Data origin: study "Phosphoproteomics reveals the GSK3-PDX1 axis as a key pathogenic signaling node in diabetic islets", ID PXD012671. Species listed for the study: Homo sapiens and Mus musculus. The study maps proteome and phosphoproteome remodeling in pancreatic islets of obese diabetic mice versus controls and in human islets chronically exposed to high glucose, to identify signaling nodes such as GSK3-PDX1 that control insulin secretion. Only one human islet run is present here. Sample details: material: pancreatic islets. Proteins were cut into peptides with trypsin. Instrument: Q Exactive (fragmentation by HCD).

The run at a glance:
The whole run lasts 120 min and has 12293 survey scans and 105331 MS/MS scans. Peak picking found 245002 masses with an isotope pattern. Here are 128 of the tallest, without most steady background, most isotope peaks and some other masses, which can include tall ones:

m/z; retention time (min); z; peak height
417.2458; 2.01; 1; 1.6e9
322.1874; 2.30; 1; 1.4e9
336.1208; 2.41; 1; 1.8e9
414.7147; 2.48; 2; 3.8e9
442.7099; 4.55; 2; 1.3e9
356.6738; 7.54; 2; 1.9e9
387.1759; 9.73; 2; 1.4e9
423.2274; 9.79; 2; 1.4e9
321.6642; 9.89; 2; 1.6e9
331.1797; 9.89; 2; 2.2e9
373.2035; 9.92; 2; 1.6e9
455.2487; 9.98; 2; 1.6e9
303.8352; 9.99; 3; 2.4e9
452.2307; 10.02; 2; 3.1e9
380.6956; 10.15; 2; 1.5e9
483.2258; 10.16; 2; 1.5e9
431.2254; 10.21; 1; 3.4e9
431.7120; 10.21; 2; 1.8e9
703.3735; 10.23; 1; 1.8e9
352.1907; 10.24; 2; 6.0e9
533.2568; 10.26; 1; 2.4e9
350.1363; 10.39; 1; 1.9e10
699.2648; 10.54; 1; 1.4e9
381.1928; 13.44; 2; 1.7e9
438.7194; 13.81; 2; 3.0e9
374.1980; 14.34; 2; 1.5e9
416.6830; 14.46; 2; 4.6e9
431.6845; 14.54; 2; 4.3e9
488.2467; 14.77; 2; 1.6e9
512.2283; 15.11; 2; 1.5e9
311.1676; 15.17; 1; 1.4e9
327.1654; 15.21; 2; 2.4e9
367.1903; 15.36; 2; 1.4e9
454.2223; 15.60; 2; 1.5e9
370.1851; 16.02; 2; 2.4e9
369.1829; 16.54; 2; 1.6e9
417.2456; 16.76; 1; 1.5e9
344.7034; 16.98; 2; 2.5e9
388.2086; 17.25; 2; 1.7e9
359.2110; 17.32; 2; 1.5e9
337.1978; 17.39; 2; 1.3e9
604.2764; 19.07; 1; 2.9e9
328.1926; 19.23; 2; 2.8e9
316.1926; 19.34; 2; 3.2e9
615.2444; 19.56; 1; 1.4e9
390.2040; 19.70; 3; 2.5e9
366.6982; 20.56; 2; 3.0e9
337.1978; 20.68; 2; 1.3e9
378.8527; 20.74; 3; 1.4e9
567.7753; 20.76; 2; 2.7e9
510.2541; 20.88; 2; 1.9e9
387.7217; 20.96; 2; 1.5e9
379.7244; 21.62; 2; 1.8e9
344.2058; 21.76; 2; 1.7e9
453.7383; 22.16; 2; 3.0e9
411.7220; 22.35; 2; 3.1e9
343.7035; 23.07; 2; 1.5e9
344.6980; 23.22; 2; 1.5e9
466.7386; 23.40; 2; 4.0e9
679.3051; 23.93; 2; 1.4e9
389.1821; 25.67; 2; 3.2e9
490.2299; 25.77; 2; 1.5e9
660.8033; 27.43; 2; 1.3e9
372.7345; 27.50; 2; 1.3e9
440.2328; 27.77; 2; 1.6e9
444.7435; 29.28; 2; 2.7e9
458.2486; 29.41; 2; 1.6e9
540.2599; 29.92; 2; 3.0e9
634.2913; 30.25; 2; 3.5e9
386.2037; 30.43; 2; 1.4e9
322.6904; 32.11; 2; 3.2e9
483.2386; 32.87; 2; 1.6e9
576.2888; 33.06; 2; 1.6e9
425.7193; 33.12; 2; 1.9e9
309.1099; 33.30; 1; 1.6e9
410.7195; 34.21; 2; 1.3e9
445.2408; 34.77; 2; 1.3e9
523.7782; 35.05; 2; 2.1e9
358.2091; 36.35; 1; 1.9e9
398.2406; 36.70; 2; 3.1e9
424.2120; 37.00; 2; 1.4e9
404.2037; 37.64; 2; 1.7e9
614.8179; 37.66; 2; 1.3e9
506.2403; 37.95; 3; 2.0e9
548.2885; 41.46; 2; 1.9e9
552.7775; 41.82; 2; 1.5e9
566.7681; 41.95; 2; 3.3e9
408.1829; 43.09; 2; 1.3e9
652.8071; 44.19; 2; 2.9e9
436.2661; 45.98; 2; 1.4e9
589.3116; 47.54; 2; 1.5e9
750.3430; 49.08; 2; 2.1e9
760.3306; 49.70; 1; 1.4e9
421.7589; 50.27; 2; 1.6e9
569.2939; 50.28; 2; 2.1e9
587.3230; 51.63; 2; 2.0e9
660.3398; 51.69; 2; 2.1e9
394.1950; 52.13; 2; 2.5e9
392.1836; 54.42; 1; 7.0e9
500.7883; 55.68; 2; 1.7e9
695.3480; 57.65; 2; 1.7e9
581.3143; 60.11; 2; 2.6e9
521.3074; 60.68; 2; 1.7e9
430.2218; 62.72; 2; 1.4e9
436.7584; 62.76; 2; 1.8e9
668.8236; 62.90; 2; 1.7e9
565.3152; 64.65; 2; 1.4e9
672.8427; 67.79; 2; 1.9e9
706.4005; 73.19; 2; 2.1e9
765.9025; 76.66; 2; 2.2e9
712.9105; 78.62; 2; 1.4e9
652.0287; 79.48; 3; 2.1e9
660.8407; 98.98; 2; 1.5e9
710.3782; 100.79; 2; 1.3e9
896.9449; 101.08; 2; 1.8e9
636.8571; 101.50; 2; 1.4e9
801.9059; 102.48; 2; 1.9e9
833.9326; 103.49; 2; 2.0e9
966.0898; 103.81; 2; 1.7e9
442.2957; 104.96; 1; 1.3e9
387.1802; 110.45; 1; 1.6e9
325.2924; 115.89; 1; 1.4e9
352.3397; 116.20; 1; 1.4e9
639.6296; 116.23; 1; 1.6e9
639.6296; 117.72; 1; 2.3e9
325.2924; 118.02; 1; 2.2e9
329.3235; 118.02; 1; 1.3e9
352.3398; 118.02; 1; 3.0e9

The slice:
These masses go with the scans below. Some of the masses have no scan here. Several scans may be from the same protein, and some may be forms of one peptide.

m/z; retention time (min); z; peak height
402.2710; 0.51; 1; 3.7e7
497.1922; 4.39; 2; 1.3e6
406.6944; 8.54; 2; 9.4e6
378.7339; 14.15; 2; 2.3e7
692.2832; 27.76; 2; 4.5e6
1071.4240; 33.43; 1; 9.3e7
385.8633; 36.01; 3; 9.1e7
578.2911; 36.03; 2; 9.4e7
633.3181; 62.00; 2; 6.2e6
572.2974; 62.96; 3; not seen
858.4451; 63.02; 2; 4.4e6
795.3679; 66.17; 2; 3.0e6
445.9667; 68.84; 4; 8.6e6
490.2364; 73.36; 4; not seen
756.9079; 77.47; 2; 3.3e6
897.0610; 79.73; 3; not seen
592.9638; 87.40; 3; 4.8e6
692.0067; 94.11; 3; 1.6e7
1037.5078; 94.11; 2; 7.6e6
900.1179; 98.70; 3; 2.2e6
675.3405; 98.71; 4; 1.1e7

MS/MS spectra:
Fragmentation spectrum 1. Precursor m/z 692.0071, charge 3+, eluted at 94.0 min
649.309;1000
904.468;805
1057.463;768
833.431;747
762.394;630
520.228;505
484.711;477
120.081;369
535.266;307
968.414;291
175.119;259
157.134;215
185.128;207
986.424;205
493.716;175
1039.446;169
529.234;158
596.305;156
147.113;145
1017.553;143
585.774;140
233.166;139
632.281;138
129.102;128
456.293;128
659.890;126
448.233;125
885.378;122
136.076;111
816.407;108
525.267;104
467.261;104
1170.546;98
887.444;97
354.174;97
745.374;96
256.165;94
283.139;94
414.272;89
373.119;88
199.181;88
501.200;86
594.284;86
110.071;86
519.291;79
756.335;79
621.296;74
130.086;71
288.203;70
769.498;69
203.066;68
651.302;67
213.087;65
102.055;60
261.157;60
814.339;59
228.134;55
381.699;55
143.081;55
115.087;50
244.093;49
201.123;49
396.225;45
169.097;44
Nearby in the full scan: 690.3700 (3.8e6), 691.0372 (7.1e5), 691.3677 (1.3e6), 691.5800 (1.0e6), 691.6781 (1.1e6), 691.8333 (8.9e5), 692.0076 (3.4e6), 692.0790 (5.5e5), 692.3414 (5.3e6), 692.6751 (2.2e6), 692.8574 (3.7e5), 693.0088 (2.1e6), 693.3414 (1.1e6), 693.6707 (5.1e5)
Best match: APGQLEC(cam)ETAIAALNSC(cam)LR - 98%
From: Talin-1 (TLN1, Q9Y490)
Peak assignments: 175.119: y1, 288.203: y2, 448.233: y3, 535.266: y4, 649.309: y5, 762.394: y6, 381.699: y6^2, 833.431: y7, 904.468: y8, 1017.553: y9, 169.097: b2, 354.174: b4, 467.261: b5, 596.305: b6, 756.335: b7, 885.378: b8, 986.424: b9, 1057.463: b10, 1170.546: b11, 632.281: y5-17, 745.374: y6-17, 816.407: y7-17, 887.444: y8-17, 968.414: b9-18, 1039.446: b10-18, 115.087: internal AA-28, 143.081: internal AA, 157.134: internal AI-28, 185.128: internal AI, 228.134: internal LN, 256.165: internal AIA, 283.139: internal PGQ, 396.225: internal PGQL, 525.267: internal PGQLE, 102.055: imm(E)

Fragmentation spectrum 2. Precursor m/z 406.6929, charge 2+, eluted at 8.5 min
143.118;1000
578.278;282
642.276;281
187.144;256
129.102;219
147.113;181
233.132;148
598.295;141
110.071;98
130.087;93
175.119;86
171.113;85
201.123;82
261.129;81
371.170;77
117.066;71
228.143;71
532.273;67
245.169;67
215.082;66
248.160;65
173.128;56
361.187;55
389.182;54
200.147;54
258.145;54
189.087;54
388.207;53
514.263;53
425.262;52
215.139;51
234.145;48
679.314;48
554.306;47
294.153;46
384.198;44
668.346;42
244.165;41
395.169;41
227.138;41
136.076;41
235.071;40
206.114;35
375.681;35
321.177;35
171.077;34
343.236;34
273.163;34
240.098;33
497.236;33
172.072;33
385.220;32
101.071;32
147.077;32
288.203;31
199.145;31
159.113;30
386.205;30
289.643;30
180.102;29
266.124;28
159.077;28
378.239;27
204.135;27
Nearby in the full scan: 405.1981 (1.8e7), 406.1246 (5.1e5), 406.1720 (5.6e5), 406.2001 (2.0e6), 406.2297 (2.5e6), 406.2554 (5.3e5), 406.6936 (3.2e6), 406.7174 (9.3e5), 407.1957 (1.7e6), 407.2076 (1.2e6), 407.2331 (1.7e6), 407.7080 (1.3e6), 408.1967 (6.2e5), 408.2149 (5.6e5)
Best match: GISM(ox)SSSK - 90%
From: Talin-1 (TLN1, Q9Y490)
Peak assignments: 147.113: y1, 234.145: y2, 321.177: y3, 642.276: y6, 171.113: b2, 258.145: b3, 129.102: y1-18, 130.087: y1-17, 578.278: y6-64, 143.118: a2

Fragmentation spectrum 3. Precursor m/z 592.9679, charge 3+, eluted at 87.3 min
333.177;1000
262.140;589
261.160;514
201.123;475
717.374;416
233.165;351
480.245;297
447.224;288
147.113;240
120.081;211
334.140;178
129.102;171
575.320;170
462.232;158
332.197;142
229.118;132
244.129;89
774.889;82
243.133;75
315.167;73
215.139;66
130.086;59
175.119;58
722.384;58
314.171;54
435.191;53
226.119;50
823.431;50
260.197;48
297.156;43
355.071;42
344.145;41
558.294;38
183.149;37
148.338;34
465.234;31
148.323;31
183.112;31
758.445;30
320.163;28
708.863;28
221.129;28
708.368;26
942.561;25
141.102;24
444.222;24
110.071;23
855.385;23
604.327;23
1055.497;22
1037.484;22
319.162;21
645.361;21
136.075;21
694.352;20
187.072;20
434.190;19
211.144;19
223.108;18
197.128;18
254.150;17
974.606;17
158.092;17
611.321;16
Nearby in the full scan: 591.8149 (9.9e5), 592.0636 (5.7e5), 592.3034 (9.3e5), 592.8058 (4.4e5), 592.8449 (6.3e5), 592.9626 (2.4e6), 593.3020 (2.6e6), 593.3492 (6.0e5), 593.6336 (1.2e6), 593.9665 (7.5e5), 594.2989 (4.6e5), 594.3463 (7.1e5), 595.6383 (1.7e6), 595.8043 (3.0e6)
Best match: DLDPEREVTFLEASR - 90%
From: Ras-related protein Rab-4B (RAB4B, P61018)
Peak assignments: 175.119: y1, 462.232: y4, 575.320: y5, 722.384: y6, 823.431: y7, 604.327: y10^2, 717.374: y12^2, 774.889: y13^2, 229.118: b2, 344.145: b3, 855.385: b7, 1055.497: b9, 158.092: y1-17, 444.222: y4-18, 223.108: y4-17^2, 558.294: y5-17, 708.368: y12-18^2, 708.863: y12-17^2, 1037.484: b9-18, 201.123: a2, 314.171: internal LEA, 120.081: imm(F)

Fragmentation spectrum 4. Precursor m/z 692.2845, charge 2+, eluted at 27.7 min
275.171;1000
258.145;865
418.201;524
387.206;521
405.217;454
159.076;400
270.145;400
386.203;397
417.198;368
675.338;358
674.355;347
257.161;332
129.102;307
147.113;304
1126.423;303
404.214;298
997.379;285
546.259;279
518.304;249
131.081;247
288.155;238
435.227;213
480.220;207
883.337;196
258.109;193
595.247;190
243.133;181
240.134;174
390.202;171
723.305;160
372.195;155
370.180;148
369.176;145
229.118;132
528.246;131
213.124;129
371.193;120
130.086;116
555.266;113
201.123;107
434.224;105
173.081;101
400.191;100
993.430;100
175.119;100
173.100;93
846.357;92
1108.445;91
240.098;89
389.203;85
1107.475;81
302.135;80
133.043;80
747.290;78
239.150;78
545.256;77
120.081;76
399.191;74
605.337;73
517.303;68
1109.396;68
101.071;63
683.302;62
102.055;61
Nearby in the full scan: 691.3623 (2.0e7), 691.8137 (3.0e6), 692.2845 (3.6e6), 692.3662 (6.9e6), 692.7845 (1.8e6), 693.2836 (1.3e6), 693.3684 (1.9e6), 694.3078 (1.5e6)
Best match: SAVENC(cam)QDSW(diox)R - 90%
From: 6-phosphogluconate dehydrogenase, decarboxylating (PGD, P52209)
Peak assignments: 175.119: y1, 480.220: y3, 595.247: y4, 723.305: y5, 883.337: y6, 997.379: y7, 1126.423: y8, 159.076: b2, 258.145: b3, 1109.396: y8-17, 240.134: b3-18, 369.176: b4-18, 131.081: a2, 101.071: imm(Q), 102.055: imm(E), 133.043: imm(C(cam))

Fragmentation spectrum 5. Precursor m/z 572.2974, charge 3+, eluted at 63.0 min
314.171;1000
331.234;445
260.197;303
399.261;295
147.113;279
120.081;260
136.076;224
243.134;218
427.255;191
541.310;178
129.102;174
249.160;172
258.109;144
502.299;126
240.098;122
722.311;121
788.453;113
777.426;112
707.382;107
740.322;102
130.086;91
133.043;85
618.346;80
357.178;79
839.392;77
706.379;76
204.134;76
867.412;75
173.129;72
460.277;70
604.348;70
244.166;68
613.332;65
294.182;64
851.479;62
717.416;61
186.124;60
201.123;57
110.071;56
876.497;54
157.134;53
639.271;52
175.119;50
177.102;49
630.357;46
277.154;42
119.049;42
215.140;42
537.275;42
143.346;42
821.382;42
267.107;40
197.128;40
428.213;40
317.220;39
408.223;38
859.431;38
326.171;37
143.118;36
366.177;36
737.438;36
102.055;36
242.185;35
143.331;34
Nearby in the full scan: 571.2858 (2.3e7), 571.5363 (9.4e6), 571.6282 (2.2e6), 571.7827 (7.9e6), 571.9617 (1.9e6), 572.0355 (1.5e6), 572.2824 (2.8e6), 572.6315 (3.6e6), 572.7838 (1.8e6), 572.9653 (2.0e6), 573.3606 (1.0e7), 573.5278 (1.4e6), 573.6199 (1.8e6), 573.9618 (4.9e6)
Best match: HEVSGETVVFQGGALGK - 99%
From: Proteasome adapter and scaffold protein ECM29 (ECPAS, Q5VYK3)
Peak assignments: 147.113: y1, 204.134: y2, 317.220: y3, 502.299: y6, 630.357: y7, 777.426: y8, 876.497: y9, 267.107: b2, 366.177: b3, 639.271: b6, 740.322: b7, 839.392: b8, 129.102: y1-18, 130.086: y1-17, 186.124: y2-18, 613.332: y7-17, 722.311: b7-18, 821.382: b8-18, 102.055: imm(E), 110.071: imm(H), 120.081: imm(F)

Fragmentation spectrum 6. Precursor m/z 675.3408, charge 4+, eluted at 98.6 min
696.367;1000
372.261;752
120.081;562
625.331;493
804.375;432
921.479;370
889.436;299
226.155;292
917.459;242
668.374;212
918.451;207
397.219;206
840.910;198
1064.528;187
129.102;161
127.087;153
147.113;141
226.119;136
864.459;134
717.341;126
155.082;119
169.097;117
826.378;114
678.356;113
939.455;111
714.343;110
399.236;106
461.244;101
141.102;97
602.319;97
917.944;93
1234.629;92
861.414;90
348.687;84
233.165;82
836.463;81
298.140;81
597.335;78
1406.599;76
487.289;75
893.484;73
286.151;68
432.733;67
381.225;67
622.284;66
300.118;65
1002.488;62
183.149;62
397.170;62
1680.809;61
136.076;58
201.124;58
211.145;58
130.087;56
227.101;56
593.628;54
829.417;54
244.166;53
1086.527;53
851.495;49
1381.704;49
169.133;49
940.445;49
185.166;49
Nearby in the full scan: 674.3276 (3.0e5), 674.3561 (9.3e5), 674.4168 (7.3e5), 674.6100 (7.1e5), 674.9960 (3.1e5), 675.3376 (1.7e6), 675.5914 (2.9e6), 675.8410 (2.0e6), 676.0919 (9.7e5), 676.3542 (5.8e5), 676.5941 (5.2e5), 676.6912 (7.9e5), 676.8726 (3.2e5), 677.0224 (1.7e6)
Best match: ERIPEAPAGPPSDFGLFLSDDDPKK - 99%
From: Talin-1 (TLN1, Q9Y490)
Peak assignments: 147.113: y1, 372.261: y3, 487.289: y4, 602.319: y5, 717.341: y6, 804.375: y7, 917.459: y8, 1064.528: y9, 1234.629: y11, 1381.704: y12, 1680.809: y15, 840.910: y15^2, 889.436: y16^2, 917.944: y17^2, 286.151: b2, 399.236: b3, 625.331: b5, 696.367: b6, 348.687: b6^2, 864.459: b8, 432.733: b8^2, 921.479: b9, 461.244: b9^2, 129.102: y1-18, 130.087: y1-17, 381.225: b3-18, 678.356: b6-18, 597.335: a5, 668.374: a6, 836.463: a8, 893.484: a9, 127.087: internal GP-28, 141.102: internal AP-28, 155.082: internal GP, 169.097: internal AP, 183.149: internal IP-28, 201.124: internal LS, 211.145: internal IP, 226.119: internal PAG, 226.155: internal PK, 227.101: internal PE, 298.140: internal PEA, 300.118: internal PSD, 397.170: internal PPSD, 120.081: imm(F)

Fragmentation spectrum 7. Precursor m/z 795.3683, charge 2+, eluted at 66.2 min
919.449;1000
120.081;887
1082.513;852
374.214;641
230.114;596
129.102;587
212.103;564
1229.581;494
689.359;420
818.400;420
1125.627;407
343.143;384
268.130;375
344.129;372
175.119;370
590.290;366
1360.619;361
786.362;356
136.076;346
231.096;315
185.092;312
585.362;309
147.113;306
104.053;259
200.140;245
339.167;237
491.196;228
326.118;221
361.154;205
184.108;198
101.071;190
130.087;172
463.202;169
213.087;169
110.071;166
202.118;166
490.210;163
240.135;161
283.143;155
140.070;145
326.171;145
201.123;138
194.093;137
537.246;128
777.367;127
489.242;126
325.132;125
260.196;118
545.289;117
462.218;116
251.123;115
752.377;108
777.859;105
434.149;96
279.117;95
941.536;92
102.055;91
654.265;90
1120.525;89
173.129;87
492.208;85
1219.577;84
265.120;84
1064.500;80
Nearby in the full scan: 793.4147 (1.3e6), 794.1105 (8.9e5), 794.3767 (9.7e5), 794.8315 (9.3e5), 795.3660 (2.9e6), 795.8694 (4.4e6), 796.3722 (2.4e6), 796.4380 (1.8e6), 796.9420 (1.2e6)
Best match: QTMFYTEVTDAQR - 99%
From: Uridine diphosphate glucose pyrophosphatase NUDT14 (NUDT14, O95848)
Peak assignments: 175.119: y1, 374.214: y3, 489.242: y4, 590.290: y5, 689.359: y6, 818.400: y7, 919.449: y8, 1082.513: y9, 1229.581: y10, 1360.619: y11, 230.114: b2, 361.154: b3, 1064.500: y9-18, 212.103: b2-18, 213.087: b2-17, 343.143: b3-18, 344.129: b3-17, 490.210: b4-18, 491.196: b4-17, 654.265: b5-17, 101.071: a1, 202.118: a2, 786.362: precursor-18^2, 173.129: internal VT-28, 201.123: internal VT, 231.096: internal TE, 251.123: internal MF-28, 265.120: internal YT, 279.117: internal MF, 102.055: imm(E), 104.053: imm(M), 120.081: imm(F), 136.076: imm(Y)

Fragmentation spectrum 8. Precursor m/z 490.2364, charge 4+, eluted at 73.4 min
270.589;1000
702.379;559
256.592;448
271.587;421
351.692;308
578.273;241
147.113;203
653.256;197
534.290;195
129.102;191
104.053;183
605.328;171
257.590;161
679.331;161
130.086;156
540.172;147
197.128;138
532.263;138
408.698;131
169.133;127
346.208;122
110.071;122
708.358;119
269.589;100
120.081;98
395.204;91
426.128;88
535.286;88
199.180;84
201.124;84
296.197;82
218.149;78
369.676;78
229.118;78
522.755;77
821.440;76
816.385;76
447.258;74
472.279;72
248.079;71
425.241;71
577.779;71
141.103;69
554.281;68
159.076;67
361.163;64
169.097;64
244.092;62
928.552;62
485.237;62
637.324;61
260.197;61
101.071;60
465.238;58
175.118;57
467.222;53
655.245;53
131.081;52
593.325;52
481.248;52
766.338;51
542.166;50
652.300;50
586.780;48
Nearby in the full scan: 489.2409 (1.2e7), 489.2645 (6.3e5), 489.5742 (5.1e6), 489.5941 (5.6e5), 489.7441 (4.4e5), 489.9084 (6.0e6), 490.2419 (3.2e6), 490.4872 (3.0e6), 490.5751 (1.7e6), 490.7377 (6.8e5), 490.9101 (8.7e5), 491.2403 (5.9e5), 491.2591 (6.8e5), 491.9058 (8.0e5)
Best match: PVVEETMQDIHFHYGR - 99%
From: Antiviral innate immune response effector IFIT1 (IFIT1, P09914)
Peak assignments: 175.118: y1, 395.204: y3, 532.263: y4, 679.331: y5, 816.385: y6, 408.698: y6^2, 465.238: y7^2, 522.755: y8^2, 586.780: y9^2, 652.300: y10^2, 197.128: b2, 296.197: b3, 425.241: b4, 554.281: b5, 577.779: y9-18^2, 578.273: y9-17^2, 637.324: b6-18, 169.133: a2, 101.071: imm(Q), 104.053: imm(M), 110.071: imm(H), 120.081: imm(F)

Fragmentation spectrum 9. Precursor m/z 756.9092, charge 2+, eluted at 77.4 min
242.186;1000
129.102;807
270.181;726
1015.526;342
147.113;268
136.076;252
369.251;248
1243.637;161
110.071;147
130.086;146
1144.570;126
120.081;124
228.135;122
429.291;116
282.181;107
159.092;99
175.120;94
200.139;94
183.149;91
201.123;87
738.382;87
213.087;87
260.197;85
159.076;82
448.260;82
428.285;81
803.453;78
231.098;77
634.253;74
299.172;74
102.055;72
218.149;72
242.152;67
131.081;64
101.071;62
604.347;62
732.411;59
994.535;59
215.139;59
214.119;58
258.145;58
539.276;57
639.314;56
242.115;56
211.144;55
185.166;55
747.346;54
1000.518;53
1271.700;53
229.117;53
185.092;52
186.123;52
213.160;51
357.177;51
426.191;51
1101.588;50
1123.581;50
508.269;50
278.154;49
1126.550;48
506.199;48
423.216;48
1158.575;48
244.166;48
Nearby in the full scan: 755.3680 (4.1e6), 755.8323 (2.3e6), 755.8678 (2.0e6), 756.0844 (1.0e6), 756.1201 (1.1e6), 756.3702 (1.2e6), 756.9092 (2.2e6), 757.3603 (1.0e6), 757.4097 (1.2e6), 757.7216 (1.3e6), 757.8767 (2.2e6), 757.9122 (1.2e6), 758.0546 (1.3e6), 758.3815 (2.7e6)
Best match: (cam)-VLVEPDAGAGVAVMK - 65%; something unlisted - 35%
From: Enoyl-CoA delta isomerase 1, mitochondrial (ECI1, P42126), if the peptide is right
Peak assignments: 147.113: y1, 278.154: y2, 448.260: y4, 604.347: y6, 732.411: y8, 803.453: y9, 1015.526: y11, 508.269: y11^2, 1144.570: y12, 1243.637: y13, 270.181: b2, 369.251: b3, 130.086: y1-17, 1126.550: y12-18, 129.102: a1, 242.186: a2, 185.092: internal PD-28, 185.166: internal LV-28, 201.123: internal VE-28, 213.087: internal PD, 213.160: internal LV, 228.135: internal AGV, 229.117: internal VE, 299.172: internal AGVA, 102.055: imm(E)

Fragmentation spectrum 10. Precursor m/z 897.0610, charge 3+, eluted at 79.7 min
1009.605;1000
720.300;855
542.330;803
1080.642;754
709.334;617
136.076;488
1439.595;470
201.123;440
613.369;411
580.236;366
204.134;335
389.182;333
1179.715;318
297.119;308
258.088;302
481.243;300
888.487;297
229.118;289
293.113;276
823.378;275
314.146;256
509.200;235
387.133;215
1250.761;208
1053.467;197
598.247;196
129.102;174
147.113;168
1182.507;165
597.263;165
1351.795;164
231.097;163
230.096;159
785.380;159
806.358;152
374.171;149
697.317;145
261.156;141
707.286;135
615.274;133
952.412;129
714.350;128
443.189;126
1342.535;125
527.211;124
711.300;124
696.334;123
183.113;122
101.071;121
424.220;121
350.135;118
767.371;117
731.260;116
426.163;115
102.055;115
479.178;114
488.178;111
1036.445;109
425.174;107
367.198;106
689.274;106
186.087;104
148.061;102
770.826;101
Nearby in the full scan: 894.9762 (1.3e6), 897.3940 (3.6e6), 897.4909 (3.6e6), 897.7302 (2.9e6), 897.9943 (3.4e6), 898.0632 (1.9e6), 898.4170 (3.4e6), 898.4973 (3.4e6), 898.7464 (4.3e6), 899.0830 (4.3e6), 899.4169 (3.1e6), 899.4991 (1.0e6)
Best match: EVYEGEVTELTPC(cam)ETENPMGGYGK - 99%
From: RuvB-like 1 (RUVBL1, Q9Y265)
Peak assignments: 147.113: y1, 204.134: y2, 367.198: y3, 424.220: y4, 481.243: y5, 709.334: y7, 823.378: y8, 952.412: y9, 1053.467: y10, 1182.507: y11, 1342.535: y12, 1439.595: y13, 720.300: y13^2, 770.826: y14^2, 229.118: b2, 707.286: b6, 806.358: b7, 1036.445: b9, 129.102: y1-18, 711.300: y13-18^2, 374.171: b3-18, 689.274: b6-18, 102.055: a1, 201.123: a2, 350.135: internal YEG, 387.133: internal PC(cam)E, 479.178: internal YEGE, 488.178: internal TPC(cam)E, 136.076: imm(Y)

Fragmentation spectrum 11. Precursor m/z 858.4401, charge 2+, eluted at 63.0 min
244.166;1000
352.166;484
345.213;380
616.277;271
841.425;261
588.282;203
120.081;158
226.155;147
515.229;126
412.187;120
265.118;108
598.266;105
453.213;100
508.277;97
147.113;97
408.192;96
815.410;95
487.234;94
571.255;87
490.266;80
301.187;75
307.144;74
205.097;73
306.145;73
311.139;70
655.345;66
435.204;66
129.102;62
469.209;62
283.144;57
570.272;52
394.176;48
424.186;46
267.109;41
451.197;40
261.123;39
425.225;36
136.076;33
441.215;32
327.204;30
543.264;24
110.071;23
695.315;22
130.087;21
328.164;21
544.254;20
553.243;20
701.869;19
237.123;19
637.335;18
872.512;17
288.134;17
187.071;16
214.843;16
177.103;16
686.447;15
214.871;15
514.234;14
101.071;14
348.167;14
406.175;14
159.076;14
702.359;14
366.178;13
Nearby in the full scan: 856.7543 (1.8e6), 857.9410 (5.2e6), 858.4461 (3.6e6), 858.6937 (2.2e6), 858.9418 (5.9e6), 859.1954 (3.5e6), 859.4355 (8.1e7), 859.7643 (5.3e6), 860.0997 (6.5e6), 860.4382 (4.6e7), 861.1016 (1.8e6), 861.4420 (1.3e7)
Best match: no peptide assigned

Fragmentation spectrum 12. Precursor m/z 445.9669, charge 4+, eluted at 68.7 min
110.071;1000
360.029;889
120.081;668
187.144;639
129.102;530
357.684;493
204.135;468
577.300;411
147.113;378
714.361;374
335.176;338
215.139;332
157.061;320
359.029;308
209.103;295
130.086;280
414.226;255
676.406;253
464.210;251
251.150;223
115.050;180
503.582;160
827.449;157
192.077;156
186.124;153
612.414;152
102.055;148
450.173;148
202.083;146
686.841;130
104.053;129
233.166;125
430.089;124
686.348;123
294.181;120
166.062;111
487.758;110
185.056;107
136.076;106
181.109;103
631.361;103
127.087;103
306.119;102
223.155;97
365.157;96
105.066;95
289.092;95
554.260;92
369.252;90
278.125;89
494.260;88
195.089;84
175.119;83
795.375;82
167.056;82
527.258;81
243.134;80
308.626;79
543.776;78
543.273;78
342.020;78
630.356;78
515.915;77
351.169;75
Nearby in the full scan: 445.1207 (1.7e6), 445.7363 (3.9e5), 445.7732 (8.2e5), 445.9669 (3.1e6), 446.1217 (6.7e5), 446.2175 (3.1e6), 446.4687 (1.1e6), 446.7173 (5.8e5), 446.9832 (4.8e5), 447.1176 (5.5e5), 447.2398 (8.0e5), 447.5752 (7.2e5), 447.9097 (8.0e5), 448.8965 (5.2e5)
Best match: not identified

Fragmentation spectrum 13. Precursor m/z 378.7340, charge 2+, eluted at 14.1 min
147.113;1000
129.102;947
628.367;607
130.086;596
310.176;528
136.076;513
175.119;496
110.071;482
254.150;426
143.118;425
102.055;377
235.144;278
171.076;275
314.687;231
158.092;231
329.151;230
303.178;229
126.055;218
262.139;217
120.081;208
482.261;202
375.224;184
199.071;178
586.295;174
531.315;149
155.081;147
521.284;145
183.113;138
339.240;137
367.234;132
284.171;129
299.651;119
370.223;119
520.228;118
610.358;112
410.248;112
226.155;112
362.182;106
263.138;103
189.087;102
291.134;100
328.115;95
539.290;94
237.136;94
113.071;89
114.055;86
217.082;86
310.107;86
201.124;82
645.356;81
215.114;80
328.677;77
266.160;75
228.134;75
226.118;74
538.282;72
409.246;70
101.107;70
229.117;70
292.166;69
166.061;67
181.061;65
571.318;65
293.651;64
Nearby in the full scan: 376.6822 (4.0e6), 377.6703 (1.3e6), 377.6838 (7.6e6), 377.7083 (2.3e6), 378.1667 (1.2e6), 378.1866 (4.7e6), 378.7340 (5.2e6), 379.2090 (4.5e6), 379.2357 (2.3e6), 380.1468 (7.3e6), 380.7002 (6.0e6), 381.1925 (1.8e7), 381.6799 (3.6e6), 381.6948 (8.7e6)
Best match: KPGVIDK - 98%
From: Nuclear pore complex protein Nup93 (NUP93, Q8N1F7)
Peak assignments: 147.113: y1, 262.139: y2, 375.224: y3, 531.315: y5, 266.160: y5^2, 628.367: y6, 314.687: y6^2, 226.155: b2, 610.358: b6, 129.102: y1-18, 130.086: y1-17, 183.113: b4-17^2, 101.107: a1, 370.223: precursor-17^2, 254.150: internal PGV, 367.234: internal PGVI, 482.261: internal PGVID

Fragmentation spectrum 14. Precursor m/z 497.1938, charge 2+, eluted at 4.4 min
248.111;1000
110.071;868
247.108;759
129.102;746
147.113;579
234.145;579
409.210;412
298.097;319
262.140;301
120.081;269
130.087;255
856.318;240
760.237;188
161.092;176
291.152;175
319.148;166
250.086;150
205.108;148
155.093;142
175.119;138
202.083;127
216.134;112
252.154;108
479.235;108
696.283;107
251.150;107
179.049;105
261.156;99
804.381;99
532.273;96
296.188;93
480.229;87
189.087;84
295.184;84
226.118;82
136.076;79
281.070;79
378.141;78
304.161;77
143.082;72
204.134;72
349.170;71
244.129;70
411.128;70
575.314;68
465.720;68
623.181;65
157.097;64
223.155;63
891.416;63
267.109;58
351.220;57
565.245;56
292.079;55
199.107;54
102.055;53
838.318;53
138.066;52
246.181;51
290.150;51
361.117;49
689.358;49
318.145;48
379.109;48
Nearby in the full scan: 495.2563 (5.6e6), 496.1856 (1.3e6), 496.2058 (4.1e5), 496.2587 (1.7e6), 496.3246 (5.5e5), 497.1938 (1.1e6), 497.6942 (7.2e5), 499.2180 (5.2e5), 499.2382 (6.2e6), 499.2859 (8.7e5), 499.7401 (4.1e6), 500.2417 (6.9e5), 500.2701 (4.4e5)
Best match: HC(cam)MSEDSK - 99%
From: C-myc promoter-binding protein (DENND4A, Q7Z401)
Peak assignments: 147.113: y1, 234.145: y2, 349.170: y3, 565.245: y5, 696.283: y6, 856.318: y7, 298.097: b2, 760.237: b6, 129.102: y1-18, 130.087: y1-17, 216.134: y2-18, 411.128: b3-18, 379.109: internal C(cam)MS, 102.055: imm(E), 110.071: imm(H)

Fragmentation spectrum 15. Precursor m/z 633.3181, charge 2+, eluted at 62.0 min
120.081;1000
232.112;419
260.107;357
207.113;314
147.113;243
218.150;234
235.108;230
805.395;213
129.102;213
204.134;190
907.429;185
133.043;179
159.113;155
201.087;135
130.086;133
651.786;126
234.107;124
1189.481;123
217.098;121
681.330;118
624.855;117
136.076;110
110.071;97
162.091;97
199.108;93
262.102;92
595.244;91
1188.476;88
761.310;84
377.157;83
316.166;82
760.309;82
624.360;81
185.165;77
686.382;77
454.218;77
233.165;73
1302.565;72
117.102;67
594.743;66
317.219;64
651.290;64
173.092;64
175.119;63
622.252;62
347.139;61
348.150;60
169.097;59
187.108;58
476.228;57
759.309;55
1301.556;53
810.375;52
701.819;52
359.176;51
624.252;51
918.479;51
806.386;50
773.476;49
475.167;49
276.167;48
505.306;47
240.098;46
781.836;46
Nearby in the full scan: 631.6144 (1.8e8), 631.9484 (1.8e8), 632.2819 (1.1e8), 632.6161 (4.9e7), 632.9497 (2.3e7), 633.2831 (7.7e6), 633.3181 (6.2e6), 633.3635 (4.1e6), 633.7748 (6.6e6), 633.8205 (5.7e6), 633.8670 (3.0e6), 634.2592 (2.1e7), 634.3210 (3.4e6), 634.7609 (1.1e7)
Best match: EAFISEEEIAK - 99%
From: Chromosome alignment-maintaining phosphoprotein 1 (CHAMP1, Q96JM3)
Peak assignments: 147.113: y1, 218.150: y2, 805.395: y7, 918.479: y8, 201.087: b2, 129.102: y1-18, 130.086: y1-17, 173.092: a2, 475.167: internal SEEE, 120.081: imm(F)

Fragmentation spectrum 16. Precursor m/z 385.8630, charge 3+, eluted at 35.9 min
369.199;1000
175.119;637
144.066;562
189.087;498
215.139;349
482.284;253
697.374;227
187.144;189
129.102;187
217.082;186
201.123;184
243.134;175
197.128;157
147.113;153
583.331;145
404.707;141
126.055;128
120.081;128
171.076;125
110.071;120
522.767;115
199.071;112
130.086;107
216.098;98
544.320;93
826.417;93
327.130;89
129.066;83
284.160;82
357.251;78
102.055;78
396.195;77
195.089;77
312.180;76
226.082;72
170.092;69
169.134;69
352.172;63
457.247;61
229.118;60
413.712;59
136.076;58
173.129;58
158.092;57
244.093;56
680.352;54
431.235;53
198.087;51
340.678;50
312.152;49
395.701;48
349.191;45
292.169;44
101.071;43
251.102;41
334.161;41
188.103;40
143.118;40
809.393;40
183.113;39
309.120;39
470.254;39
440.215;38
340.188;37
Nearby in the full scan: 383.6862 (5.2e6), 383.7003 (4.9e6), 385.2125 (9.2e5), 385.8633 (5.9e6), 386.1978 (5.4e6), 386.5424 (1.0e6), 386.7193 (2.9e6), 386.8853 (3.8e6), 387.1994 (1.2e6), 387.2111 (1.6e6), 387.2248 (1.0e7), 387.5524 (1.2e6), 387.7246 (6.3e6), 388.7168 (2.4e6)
Best match: DTLENTIGHR - 99%
From: Enoyl-CoA delta isomerase 1, mitochondrial (ECI1, P42126)
Peak assignments: 175.119: y1, 312.180: y2, 369.199: y3, 482.284: y4, 583.331: y5, 292.169: y5^2, 697.374: y6, 349.191: y6^2, 826.417: y7, 413.712: y7^2, 470.254: y8^2, 217.082: b2, 158.092: y1-17, 352.172: y3-17, 680.352: y6-17, 340.188: y6-18^2, 340.678: y6-17^2, 809.393: y7-17, 404.707: y7-18^2, 199.071: b2-18, 312.152: b3-18, 189.087: a2, 187.144: internal TL-28, 188.103: internal NT-28, 195.089: internal GH, 197.128: internal TL-18, 198.087: internal NT-18, 215.139: internal TL, 216.098: internal NT, 226.082: internal EN-18, 243.134: internal LE, 244.093: internal EN, 102.055: imm(E), 110.071: imm(H)

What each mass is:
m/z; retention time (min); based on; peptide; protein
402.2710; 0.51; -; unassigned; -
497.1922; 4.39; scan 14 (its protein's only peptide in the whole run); HC(cam)MSEDSK; DENND4A (rests on one peptide)
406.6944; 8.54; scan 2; GISM(ox)SSSK; TLN1
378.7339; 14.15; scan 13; KPGVIDK; NUP93
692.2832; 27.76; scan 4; SAVENC(cam)QDSW(diox)R; PGD
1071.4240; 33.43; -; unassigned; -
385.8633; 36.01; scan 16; DTLENTIGHR; ECI1
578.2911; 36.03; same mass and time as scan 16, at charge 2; DTLENTIGHR; ECI1
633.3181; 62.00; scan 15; EAFISEEEIAK; CHAMP1
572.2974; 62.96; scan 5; HEVSGETVVFQGGALGK; ECPAS
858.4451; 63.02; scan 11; unassigned; -
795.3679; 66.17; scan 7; QTMFYTEVTDAQR; NUDT14
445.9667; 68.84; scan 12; unassigned; -
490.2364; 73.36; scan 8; PVVEETMQDIHFHYGR; IFIT1
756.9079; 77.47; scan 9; (cam)-VLVEPDAGAGVAVMK (uncertain); ECI1, if the peptide is right
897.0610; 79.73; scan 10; EVYEGEVTELTPC(cam)ETENPMGGYGK; RUVBL1
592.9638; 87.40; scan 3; DLDPEREVTFLEASR; RAB4B
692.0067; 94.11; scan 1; APGQLEC(cam)ETAIAALNSC(cam)LR; TLN1
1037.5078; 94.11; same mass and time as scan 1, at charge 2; APGQLEC(cam)ETAIAALNSC(cam)LR; TLN1
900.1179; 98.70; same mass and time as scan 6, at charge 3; ERIPEAPAGPPSDFGLFLSDDDPKK; TLN1
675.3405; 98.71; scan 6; ERIPEAPAGPPSDFGLFLSDDDPKK; TLN1

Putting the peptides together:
- Scans 1, 2 and 6: 3 peptides of Talin-1 (TLN1, Q9Y490). These scans cover residues 34-58, 1307-1314 and 1655-1673 of its 2541 residues.